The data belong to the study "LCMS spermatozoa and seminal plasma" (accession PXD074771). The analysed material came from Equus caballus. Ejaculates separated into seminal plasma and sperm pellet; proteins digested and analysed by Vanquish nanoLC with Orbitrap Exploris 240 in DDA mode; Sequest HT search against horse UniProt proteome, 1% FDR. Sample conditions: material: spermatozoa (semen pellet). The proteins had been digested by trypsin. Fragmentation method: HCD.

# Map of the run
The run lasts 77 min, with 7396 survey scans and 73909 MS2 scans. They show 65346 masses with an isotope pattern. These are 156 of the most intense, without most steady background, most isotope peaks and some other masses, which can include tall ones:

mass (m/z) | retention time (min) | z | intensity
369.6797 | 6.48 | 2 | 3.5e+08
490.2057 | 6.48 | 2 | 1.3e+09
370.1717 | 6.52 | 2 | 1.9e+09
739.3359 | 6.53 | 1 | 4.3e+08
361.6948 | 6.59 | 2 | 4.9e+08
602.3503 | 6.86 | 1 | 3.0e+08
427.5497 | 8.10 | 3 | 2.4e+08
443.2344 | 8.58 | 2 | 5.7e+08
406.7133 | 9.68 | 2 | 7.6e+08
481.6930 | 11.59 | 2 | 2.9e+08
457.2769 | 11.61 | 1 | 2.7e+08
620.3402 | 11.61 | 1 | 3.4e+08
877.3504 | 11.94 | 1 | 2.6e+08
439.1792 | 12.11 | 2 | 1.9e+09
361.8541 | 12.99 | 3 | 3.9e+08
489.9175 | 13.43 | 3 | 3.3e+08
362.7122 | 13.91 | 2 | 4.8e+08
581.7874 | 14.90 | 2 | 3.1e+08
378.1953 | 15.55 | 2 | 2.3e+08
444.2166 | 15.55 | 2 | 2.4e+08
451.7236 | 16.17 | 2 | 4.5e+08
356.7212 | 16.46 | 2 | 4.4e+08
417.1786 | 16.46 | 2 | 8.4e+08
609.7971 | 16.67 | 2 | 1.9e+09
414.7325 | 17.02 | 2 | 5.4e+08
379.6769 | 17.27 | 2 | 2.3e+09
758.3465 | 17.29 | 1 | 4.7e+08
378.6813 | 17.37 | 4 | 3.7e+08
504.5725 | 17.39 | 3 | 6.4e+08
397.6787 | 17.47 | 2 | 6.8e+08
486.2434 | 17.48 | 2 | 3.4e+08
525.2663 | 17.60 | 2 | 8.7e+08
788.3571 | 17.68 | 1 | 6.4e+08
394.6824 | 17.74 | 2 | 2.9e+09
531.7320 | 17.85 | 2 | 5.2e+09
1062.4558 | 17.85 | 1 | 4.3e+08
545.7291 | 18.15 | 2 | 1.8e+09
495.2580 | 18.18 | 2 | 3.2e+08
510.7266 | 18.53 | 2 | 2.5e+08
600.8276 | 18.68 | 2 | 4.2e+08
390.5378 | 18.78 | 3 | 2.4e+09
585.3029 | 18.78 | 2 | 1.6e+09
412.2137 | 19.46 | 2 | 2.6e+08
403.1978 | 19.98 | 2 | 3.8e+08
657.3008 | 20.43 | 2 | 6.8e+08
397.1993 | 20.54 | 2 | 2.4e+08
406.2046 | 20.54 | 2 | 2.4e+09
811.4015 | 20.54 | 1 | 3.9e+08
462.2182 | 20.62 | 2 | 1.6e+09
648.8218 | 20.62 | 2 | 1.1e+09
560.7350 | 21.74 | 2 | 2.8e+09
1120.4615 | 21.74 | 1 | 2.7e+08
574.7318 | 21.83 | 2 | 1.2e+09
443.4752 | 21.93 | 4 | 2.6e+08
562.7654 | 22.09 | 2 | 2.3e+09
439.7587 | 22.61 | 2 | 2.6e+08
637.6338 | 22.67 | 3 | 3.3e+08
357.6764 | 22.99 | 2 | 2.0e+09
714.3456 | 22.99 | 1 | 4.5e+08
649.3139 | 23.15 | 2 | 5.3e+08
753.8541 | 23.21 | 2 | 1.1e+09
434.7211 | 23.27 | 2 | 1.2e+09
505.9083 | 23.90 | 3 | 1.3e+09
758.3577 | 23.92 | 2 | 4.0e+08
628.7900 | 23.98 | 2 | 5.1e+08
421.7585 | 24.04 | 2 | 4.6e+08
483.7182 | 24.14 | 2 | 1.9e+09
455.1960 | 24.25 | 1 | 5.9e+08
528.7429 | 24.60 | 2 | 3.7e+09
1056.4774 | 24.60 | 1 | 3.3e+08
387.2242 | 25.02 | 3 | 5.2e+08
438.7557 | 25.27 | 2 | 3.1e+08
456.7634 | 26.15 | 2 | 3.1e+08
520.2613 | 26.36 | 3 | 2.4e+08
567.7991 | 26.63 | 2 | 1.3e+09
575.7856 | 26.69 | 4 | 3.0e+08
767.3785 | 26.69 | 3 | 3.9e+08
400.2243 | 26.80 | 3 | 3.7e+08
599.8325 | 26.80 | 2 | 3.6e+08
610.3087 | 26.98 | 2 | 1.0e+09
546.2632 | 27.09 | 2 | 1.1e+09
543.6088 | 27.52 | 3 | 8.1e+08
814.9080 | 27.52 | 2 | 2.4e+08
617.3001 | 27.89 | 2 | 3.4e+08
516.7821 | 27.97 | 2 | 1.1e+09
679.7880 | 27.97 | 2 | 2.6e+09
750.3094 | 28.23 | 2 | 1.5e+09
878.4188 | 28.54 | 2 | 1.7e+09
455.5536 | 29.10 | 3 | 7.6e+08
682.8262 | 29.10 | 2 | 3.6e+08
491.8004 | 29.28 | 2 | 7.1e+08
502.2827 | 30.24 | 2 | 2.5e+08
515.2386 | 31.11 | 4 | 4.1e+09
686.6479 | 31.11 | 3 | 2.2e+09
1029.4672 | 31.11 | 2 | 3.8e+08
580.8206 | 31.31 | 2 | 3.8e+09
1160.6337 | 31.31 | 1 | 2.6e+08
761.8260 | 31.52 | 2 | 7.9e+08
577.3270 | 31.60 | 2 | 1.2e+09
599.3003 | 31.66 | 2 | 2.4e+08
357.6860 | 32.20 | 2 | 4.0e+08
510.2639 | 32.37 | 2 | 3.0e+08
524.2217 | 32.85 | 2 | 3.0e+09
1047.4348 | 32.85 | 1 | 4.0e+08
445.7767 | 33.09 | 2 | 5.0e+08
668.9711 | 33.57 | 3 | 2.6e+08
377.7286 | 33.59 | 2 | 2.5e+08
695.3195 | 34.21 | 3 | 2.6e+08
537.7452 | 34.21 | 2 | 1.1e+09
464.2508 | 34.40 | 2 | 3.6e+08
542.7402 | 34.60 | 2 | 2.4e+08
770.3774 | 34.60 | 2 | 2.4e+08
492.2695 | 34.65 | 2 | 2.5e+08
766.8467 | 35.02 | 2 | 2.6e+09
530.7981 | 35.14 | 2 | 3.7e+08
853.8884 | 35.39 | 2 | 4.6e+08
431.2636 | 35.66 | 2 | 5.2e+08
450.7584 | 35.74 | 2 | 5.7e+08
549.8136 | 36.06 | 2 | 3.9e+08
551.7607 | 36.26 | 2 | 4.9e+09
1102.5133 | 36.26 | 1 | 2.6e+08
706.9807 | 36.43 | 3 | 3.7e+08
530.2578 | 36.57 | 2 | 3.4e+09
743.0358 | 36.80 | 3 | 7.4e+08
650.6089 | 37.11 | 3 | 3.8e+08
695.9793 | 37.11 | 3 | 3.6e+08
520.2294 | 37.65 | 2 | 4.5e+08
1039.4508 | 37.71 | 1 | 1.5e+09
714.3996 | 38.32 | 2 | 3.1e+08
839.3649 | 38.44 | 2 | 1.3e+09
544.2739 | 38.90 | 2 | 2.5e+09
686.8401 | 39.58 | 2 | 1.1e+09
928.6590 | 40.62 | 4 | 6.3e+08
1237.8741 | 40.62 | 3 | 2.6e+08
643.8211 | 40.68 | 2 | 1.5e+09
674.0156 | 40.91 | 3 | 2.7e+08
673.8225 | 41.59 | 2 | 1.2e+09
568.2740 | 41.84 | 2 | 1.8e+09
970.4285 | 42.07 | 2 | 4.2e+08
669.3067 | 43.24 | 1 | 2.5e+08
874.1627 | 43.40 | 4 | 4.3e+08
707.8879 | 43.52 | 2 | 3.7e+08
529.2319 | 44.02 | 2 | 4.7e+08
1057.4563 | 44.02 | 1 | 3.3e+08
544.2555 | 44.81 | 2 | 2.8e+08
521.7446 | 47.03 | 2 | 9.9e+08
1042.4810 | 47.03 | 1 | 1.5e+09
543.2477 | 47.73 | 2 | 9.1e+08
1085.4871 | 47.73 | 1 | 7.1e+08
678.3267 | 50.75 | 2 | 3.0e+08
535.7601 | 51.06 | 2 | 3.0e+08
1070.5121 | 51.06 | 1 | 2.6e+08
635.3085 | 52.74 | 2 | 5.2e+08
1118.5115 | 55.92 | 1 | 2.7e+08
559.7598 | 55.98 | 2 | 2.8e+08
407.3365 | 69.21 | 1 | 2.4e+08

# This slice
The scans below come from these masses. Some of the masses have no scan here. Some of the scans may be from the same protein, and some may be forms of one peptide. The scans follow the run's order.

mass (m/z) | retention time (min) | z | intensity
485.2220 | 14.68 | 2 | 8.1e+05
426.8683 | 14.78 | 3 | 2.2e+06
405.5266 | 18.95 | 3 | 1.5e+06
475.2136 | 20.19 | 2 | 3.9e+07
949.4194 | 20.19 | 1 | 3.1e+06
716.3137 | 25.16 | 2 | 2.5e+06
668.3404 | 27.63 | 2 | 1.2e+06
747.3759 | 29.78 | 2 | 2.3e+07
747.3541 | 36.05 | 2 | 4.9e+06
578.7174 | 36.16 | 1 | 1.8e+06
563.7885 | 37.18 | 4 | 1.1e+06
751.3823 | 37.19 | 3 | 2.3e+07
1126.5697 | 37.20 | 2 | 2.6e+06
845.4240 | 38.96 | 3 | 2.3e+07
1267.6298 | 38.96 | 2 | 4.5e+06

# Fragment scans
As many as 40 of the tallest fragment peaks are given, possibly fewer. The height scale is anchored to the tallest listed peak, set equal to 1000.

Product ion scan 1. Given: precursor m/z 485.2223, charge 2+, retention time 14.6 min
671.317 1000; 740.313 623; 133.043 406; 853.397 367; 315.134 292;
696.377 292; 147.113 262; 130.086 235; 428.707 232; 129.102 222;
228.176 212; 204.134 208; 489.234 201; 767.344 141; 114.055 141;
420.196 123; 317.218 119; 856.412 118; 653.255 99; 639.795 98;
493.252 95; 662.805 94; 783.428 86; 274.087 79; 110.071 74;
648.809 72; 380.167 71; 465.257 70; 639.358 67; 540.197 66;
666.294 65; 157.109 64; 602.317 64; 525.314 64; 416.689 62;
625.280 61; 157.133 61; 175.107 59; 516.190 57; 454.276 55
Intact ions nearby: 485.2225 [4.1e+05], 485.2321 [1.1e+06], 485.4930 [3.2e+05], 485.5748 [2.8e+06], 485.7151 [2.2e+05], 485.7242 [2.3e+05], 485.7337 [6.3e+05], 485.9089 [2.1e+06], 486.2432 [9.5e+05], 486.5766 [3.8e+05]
Candidate: TTTEMQMK (0.80); else something else (0.20)
Interpreted peaks:
147.113,y1 +K
666.294,y5
767.344,y6 +T
129.102,y1-H2O
130.086,y1-NH3
175.107,a2

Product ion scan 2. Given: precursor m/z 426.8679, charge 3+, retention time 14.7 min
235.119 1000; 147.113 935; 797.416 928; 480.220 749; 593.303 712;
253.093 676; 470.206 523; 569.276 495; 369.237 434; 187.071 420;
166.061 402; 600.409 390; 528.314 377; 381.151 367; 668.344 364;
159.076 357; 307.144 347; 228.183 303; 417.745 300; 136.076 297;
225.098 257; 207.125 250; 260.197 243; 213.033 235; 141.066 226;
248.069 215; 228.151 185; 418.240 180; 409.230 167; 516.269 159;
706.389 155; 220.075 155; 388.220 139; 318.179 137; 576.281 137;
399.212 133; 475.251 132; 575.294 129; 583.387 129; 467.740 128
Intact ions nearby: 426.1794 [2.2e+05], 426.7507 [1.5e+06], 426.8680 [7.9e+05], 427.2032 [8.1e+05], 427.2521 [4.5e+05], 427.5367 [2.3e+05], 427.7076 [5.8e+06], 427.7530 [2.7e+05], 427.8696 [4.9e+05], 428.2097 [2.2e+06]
Candidate: SC[Carbamidomethyl]PHPGDPINGK (0.99)
Interpreted peaks:
147.113,y1 +K
318.179,y3 +NG
528.314,y5 +PI
797.416,y8 +PGD
399.212,y8(2+)
467.740,y9(2+) +H
516.269,y10(2+) +P
248.069,b2 +SC[Carbamidomethyl]
220.075,a2
Likely also present: DHQVLIK, 2+, precursor 426.75. Ions: b2 253.093, y2 260.197, b3 381.151, b4 480.220, b5 593.303, y5 600.409, b6 706.389

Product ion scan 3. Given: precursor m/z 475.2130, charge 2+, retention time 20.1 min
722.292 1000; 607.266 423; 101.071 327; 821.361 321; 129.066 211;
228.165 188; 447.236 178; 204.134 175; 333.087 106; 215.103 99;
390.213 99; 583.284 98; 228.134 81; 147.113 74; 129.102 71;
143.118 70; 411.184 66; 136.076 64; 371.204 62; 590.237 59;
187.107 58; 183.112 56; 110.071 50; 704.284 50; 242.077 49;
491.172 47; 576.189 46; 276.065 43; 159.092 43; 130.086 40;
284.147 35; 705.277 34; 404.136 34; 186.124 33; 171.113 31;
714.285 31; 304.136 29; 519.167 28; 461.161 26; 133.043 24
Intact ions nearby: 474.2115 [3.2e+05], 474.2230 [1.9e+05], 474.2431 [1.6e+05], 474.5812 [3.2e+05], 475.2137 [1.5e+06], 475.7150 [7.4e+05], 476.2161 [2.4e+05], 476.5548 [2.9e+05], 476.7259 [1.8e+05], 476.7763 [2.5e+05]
Candidate: GAVDC[Carbamidomethyl]GWGK (0.99)
Interpreted peaks:
147.113,y1 +K
204.134,y2 +G
390.213,y3 +W
447.236,y4 +G
607.266,y5 +C[Carbamidomethyl]
304.136,y5(2+)
722.292,y6 +D
821.361,y7 +V
411.184,y7(2+)
129.066,b2 +GA
228.134,b3 +V
129.102,y1-H2O
130.086,y1-NH3
186.124,y2-H2O
187.107,y2-NH3
590.237,y5-NH3
704.284,y6-H2O
101.071,a2
143.118,internal AV-CO
171.113,internal AV
215.103,internal VD
276.065,internal DC[Carbamidomethyl]
333.087,internal DC[Carbamidomethyl]G
404.136,internal C[Carbamidomethyl]GW
461.161,internal C[Carbamidomethyl]GWG
519.167,internal DC[Carbamidomethyl]GW
133.043,imm C(cam)
159.092,imm W

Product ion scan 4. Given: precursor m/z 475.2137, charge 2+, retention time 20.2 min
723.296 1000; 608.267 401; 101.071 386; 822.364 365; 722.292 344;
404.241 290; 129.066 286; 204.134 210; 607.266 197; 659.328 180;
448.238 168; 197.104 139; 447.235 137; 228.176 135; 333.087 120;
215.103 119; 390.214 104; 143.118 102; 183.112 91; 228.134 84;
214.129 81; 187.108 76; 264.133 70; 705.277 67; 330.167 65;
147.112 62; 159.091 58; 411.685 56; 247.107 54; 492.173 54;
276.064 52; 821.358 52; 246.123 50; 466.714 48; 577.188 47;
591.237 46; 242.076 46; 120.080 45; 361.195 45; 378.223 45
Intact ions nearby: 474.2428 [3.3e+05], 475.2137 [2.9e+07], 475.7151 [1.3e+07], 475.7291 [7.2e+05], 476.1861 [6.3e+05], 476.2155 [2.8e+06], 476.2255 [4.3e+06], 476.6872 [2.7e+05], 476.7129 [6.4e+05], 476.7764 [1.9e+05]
Same precursor as scan 3 and at about the same time. Shared peaks include scan 3's b3, y1, y2, y3, y4, y5, y6 and y7.
Candidate: GAVDC[Carbamidomethyl]GWGK (0.99)
Interpreted peaks:
147.112,y1 +K
204.134,y2 +G
390.214,y3 +W
447.235,y4 +G
607.266,y5 +C[Carbamidomethyl]
722.292,y6 +D
821.358,y7 +V
129.066,b2 +GA
228.134,b3 +V
187.108,y2-NH3
101.071,a2
333.087,internal DC[Carbamidomethyl]G
159.091,imm W

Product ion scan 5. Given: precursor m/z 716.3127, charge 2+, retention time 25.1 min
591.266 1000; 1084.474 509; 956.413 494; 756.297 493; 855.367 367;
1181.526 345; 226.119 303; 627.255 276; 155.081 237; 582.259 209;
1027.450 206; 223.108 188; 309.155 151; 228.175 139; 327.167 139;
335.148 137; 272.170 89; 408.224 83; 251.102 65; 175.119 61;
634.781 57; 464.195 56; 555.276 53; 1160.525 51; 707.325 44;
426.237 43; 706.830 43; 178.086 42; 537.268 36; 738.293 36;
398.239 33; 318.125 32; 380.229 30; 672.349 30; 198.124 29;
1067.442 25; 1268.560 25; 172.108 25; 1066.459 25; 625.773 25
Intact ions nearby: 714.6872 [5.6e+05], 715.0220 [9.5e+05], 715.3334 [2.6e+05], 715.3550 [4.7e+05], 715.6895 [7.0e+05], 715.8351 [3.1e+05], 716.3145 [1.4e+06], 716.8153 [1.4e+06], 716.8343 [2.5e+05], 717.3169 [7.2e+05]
Candidate: YSPGATVEYEC[Carbamidomethyl]R (0.99)
Interpreted peaks:
175.119,y1 +R
335.148,y2 +C[Carbamidomethyl]
464.195,y3 +E
627.255,y4 +Y
756.297,y5 +E
855.367,y6 +V
956.413,y7 +T
1027.450,y8 +A
1084.474,y9 +G
1181.526,y10 +P
591.266,y10(2+)
1268.560,y11 +S
634.781,y11(2+)
251.102,b2 +YS
318.125,y2-NH3
738.293,y5-H2O
1066.459,y9-H2O
1067.442,y9-NH3
582.259,y10-H2O(2+)
625.773,y11-H2O(2+)
223.108,a2
155.081,internal PG
226.119,internal PGA
327.167,internal PGAT
426.237,internal PGATV
555.276,internal PGATVE

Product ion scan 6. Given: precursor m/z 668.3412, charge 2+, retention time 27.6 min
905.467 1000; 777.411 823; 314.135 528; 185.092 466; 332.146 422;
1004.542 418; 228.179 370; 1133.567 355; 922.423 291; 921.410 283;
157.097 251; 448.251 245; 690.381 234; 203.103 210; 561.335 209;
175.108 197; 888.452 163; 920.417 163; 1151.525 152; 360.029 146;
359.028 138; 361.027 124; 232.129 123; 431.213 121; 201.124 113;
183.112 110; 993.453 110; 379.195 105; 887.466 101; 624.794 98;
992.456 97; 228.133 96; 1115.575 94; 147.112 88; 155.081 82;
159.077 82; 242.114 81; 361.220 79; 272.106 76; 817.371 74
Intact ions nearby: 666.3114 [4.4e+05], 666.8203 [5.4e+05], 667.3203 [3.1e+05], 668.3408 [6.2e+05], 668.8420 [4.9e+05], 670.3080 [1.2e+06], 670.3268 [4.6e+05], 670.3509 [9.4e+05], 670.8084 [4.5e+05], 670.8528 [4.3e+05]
Candidate: TTEVQSELSSVR (0.99)
Interpreted peaks:
361.220,y3 +SVR
448.251,y4 +S
561.335,y5 +L
690.381,y6 +E
777.411,y7 +S
905.467,y8 +Q
1004.542,y9 +V
1133.567,y10 +E
203.103,b2 +TT
332.146,b3 +E
431.213,b4 +V
887.466,y8-H2O
888.452,y8-NH3
1115.575,y10-H2O
185.092,b2-H2O
314.135,b3-H2O
175.108,a2
183.112,internal LS-H2O
201.124,internal LS
228.133,internal VQ

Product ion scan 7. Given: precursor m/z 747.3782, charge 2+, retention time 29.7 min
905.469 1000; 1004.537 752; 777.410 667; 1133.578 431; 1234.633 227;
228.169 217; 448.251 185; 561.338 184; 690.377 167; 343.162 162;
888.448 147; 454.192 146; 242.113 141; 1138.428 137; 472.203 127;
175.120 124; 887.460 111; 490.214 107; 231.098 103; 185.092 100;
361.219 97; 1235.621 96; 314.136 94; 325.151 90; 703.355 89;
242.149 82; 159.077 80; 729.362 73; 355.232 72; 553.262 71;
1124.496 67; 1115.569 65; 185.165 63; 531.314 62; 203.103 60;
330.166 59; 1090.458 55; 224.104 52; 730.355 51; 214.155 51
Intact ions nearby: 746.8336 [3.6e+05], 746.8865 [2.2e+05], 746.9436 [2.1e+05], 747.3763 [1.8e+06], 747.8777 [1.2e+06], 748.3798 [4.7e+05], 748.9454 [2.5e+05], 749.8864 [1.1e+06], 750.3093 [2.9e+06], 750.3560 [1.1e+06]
Against scan 6, the neutral mass is about 158.07 Da heavier. The peaks in common include scan 6's y3, y4, y5, y6, y7, y8, y9 and y10. Shifted by that mass: that scan's b3 to 490.214 (b5 here).
Candidate: ASTTEVQSELSSVR (0.99)
Interpreted peaks:
175.120,y1 +R
361.219,y3 +SV
448.251,y4 +S
561.338,y5 +L
690.377,y6 +E
777.410,y7 +S
905.469,y8 +Q
1004.537,y9 +V
1133.578,y10 +E
1234.633,y11 +T
159.077,b2 +AS
490.214,b5 +TTE
887.460,y8-H2O
888.448,y8-NH3
1115.569,y10-H2O
242.113,b3-H2O
343.162,b4-H2O
472.203,b5-H2O
185.092,internal TT-H2O
203.103,internal TT
231.098,internal TE
330.166,internal TEV

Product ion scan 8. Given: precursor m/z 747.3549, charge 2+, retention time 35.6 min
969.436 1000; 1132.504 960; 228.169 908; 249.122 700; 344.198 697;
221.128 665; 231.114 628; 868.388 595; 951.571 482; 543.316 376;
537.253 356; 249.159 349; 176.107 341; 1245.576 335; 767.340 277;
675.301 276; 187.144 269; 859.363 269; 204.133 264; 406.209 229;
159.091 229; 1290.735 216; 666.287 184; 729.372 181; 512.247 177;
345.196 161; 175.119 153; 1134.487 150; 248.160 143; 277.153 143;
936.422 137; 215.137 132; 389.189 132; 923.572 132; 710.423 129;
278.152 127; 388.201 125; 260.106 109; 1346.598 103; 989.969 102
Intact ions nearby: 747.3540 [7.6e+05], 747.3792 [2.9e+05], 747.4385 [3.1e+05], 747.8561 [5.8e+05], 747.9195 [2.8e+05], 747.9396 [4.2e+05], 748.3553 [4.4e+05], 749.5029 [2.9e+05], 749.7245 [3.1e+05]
Candidate: FTIYTTTEMQMK (0.99)
Interpreted peaks:
278.152,y2 +MK
406.209,y3 +Q
537.253,y4 +M
666.287,y5 +E
767.340,y6 +T
868.388,y7 +T
969.436,y8 +T
1132.504,y9 +Y
1245.576,y10 +I
249.122,b2 +FT
388.201,y3-H2O
389.189,y3-NH3
231.114,b2-H2O
344.198,b3-H2O
221.128,a2
187.144,internal TI-CO
215.137,internal TI
249.159,internal IY-CO
260.106,internal MQ
277.153,internal IY

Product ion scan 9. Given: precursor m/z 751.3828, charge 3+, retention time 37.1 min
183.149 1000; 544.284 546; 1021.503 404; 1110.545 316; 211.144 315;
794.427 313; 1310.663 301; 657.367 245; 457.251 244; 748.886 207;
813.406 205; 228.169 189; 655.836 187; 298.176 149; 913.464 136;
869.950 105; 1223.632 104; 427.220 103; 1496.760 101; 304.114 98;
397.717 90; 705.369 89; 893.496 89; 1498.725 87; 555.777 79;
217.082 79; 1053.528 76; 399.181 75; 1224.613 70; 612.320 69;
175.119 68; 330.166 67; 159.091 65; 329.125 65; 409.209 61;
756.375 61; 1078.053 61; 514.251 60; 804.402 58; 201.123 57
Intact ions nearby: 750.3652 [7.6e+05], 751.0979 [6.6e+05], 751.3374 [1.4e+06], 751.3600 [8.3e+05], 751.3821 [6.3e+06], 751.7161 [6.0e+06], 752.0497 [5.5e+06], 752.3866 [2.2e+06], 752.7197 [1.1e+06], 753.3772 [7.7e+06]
Candidate: PISESLESVSLGC[Carbamidomethyl]VHISPANR (0.99)
Interpreted peaks:
175.119,y1 +R
457.251,y4 +PAN
544.284,y5 +S
657.367,y6 +I
794.427,y7 +H
397.717,y7(2+)
893.496,y8 +V
1053.528,y9 +C[Carbamidomethyl]
1110.545,y10 +G
555.777,y10(2+)
1223.632,y11 +L
612.320,y11(2+)
1310.663,y12 +S
655.836,y12(2+)
705.369,y13(2+) +V
1496.760,y14 +S
748.886,y14(2+)
813.406,y15(2+) +E
869.950,y16(2+) +L
913.464,y17(2+) +S
1021.503,y19(2+) +SE
1078.053,y20(2+) +I
211.144,b2 +PI
298.176,b3 +S
427.220,b4 +E
514.251,b5 +S
756.375,b7 +LE
804.402,y15-H2O(2+)
409.209,b4-H2O
183.149,a2
201.123,internal IS
217.082,internal SE
304.114,internal SES
330.166,internal ISE

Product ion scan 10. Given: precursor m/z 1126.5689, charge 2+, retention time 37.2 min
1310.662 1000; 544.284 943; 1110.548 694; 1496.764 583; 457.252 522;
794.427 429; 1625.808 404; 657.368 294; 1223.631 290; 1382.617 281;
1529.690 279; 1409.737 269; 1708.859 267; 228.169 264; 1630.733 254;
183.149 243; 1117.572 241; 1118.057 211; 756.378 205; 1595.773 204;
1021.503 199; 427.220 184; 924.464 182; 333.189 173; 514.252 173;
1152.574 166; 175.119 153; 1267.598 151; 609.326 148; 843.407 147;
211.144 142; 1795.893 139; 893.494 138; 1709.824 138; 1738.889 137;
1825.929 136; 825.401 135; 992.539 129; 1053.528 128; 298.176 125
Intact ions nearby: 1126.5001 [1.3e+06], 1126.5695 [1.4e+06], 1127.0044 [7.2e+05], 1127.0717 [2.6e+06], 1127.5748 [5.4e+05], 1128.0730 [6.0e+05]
Same neutral mass as scan 9, at another charge and at about the same time. The peaks in common include scan 9's y7, y8, y9, y10, y11, y12, y14 and y19(2+).
Candidate: PISESLESVSLGC[Carbamidomethyl]VHISPANR (0.99)
Interpreted peaks:
175.119,y1 +R
457.252,y4 +PAN
544.284,y5 +S
657.368,y6 +I
794.427,y7 +H
893.494,y8 +V
1053.528,y9 +C[Carbamidomethyl]
1110.548,y10 +G
1223.631,y11 +L
1310.662,y12 +S
1409.737,y13 +V
1496.764,y14 +S
1625.808,y15 +E
1738.889,y16 +L
1825.929,y17 +S
1021.503,y19(2+) +SE
211.144,b2 +PI
298.176,b3 +S
427.220,b4 +E
514.252,b5 +S
756.378,b7 +LE
843.407,b8 +S
1595.773,b15
1708.859,b16 +I
1795.893,b17 +S
609.326,b6-H2O
825.401,b8-H2O
924.464,b9-H2O
183.149,a2
1117.572,precursor-H2O(2+)
1118.057,precursor-NH3(2+)

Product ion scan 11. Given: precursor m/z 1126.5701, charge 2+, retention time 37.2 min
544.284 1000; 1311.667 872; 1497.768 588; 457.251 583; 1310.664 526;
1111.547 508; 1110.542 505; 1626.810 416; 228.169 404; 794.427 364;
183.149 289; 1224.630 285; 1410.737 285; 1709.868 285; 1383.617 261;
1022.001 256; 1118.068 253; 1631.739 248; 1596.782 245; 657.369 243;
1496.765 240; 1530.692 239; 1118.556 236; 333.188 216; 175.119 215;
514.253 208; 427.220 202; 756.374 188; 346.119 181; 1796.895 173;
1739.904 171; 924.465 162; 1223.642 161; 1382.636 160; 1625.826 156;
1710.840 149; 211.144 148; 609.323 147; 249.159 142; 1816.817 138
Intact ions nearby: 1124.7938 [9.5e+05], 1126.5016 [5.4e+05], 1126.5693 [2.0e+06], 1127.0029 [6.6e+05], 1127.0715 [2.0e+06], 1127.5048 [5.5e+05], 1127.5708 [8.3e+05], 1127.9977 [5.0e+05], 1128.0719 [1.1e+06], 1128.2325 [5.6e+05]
Same neutral mass as scan 9, in a different charge state and at about the same time. Shared peaks include scan 9's y4, y5, y6, y7, y10, y11, y12 and y14.
Candidate: PISESLESVSLGC[Carbamidomethyl]VHISPANR (0.99)
Interpreted peaks:
175.119,y1 +R
457.251,y4 +PAN
544.284,y5 +S
657.369,y6 +I
794.427,y7 +H
1110.542,y10 +GC[Carbamidomethyl]V
1223.642,y11 +L
1310.664,y12 +S
1496.765,y14 +SV
211.144,b2 +PI
427.220,b4 +SE
514.253,b5 +S
756.374,b7 +LE
609.323,b6-H2O
924.465,b9-H2O
183.149,a2
1118.068,precursor-NH3(2+)
1111.547,y10 iso1

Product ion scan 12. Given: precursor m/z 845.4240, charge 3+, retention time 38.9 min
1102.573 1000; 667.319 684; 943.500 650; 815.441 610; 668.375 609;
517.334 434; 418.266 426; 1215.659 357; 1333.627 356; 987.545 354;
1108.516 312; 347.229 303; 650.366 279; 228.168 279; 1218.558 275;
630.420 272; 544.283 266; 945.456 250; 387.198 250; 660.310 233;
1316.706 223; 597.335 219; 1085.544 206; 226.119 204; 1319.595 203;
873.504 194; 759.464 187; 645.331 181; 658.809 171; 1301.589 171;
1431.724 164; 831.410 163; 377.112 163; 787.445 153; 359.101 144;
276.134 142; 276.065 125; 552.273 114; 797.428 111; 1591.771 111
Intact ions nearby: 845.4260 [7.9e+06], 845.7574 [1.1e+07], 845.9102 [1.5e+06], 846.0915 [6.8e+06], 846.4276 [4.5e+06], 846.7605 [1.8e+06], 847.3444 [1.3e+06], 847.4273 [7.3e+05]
Candidate: ETRPLAFQC[Carbamidomethyl]DTLDNNEIVASIK (0.99)
Interpreted peaks:
347.229,y3 +SIK
418.266,y4 +A
517.334,y5 +V
630.420,y6 +I
759.464,y7 +E
873.504,y8 +N
987.545,y9 +N
1102.573,y10 +D
1215.659,y11 +L
1316.706,y12 +T
1431.724,y13 +D
1591.771,y14 +C[Carbamidomethyl]
387.198,b3 +ETR
597.335,b5 +PL
668.375,b6 +A
815.441,b7 +F
943.500,b8 +Q
552.273,b9(2+) +C[Carbamidomethyl]
1218.558,b10 +D
1319.595,b11 +T
660.310,b11(2+)
1085.544,y10-NH3
650.366,b6-H2O
797.428,b7-H2O
1301.589,b11-H2O
787.445,a7
276.065,internal C[Carbamidomethyl]D
276.134,internal FQ
359.101,internal C[Carbamidomethyl]DT-H2O
377.112,internal C[Carbamidomethyl]DT

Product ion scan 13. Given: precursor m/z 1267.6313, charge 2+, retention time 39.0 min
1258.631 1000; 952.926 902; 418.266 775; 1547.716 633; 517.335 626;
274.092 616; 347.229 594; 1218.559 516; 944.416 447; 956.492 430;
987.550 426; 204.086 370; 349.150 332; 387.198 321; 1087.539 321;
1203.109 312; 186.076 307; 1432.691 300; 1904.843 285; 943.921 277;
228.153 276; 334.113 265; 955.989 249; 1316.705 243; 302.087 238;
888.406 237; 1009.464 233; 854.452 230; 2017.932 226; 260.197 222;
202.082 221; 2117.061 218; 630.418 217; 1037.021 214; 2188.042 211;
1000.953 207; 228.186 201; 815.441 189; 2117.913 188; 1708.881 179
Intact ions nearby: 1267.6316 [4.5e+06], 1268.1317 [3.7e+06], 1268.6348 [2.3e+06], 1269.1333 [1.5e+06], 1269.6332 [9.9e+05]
The same neutral mass as scan 12, in a different charge state and at about the same time. Shared peaks include scan 12's b7, b10, y3, y4, y5, y6, y9 and y12.
Candidate: ETRPLAFQC[Carbamidomethyl]DTLDNNEIVASIK (0.99)
Interpreted peaks:
260.197,y2 +IK
347.229,y3 +S
418.266,y4 +A
517.335,y5 +V
630.418,y6 +I
987.550,y9 +NNE
1316.705,y12 +TLD
1203.109,y21(2+)
387.198,b3 +ETR
815.441,b7
1218.559,b10 +QC[Carbamidomethyl]D
1432.691,b12 +TL
1547.716,b13 +D
888.406,b15(2+) +NN
1904.843,b16 +E
952.926,b16(2+)
2017.932,b17 +I
1009.464,b17(2+)
2188.042,b19 +VA
943.921,b16-H2O(2+)
944.416,b16-NH3(2+)
1000.953,b17-NH3(2+)
1258.631,precursor-H2O(2+)

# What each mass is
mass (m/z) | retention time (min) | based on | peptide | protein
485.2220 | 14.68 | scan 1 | TTTEMQMK (uncertain) | SPACA1, if the peptide is right
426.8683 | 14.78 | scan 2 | SC[Carbamidomethyl]PHPGDPINGK | Membrane cofactor protein (A0A3Q2HX18)
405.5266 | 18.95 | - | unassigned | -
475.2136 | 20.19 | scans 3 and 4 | GAVDC[Carbamidomethyl]GWGK | SPACA1
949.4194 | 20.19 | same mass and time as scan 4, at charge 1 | GAVDC[Carbamidomethyl]GWGK | SPACA1
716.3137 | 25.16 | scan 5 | YSPGATVEYEC[Carbamidomethyl]R | Membrane cofactor protein (A0A3Q2HX18)
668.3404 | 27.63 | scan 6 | TTEVQSELSSVR | SPACA1
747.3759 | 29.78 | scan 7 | ASTTEVQSELSSVR | SPACA1
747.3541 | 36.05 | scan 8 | FTIYTTTEMQMK | SPACA1
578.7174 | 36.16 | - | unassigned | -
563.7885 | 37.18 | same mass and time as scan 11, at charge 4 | PISESLESVSLGC[Carbamidomethyl]VHISPANR | SPACA1
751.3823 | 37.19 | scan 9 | PISESLESVSLGC[Carbamidomethyl]VHISPANR | SPACA1
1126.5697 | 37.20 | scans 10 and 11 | PISESLESVSLGC[Carbamidomethyl]VHISPANR | SPACA1
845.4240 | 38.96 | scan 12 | ETRPLAFQC[Carbamidomethyl]DTLDNNEIVASIK | SPACA1
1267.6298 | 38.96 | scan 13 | ETRPLAFQC[Carbamidomethyl]DTLDNNEIVASIK | SPACA1

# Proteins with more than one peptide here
- Scans 2 and 5: 2 peptides of Membrane cofactor protein (LOC100057500, A0A3Q2HX18). These scans cover residues 62-73 and 106-117 of its 371 residues.
- Scans 3, 4, 6, 7, 8, 9, 10, 11, 12 and 13: 6 peptides of Sperm acrosome associated 1 (SPACA1, A0A9L0SUM9). These scans cover residues 123-152, 181-214 and 261-274 of its 301 residues. Scan 1 may belong here too.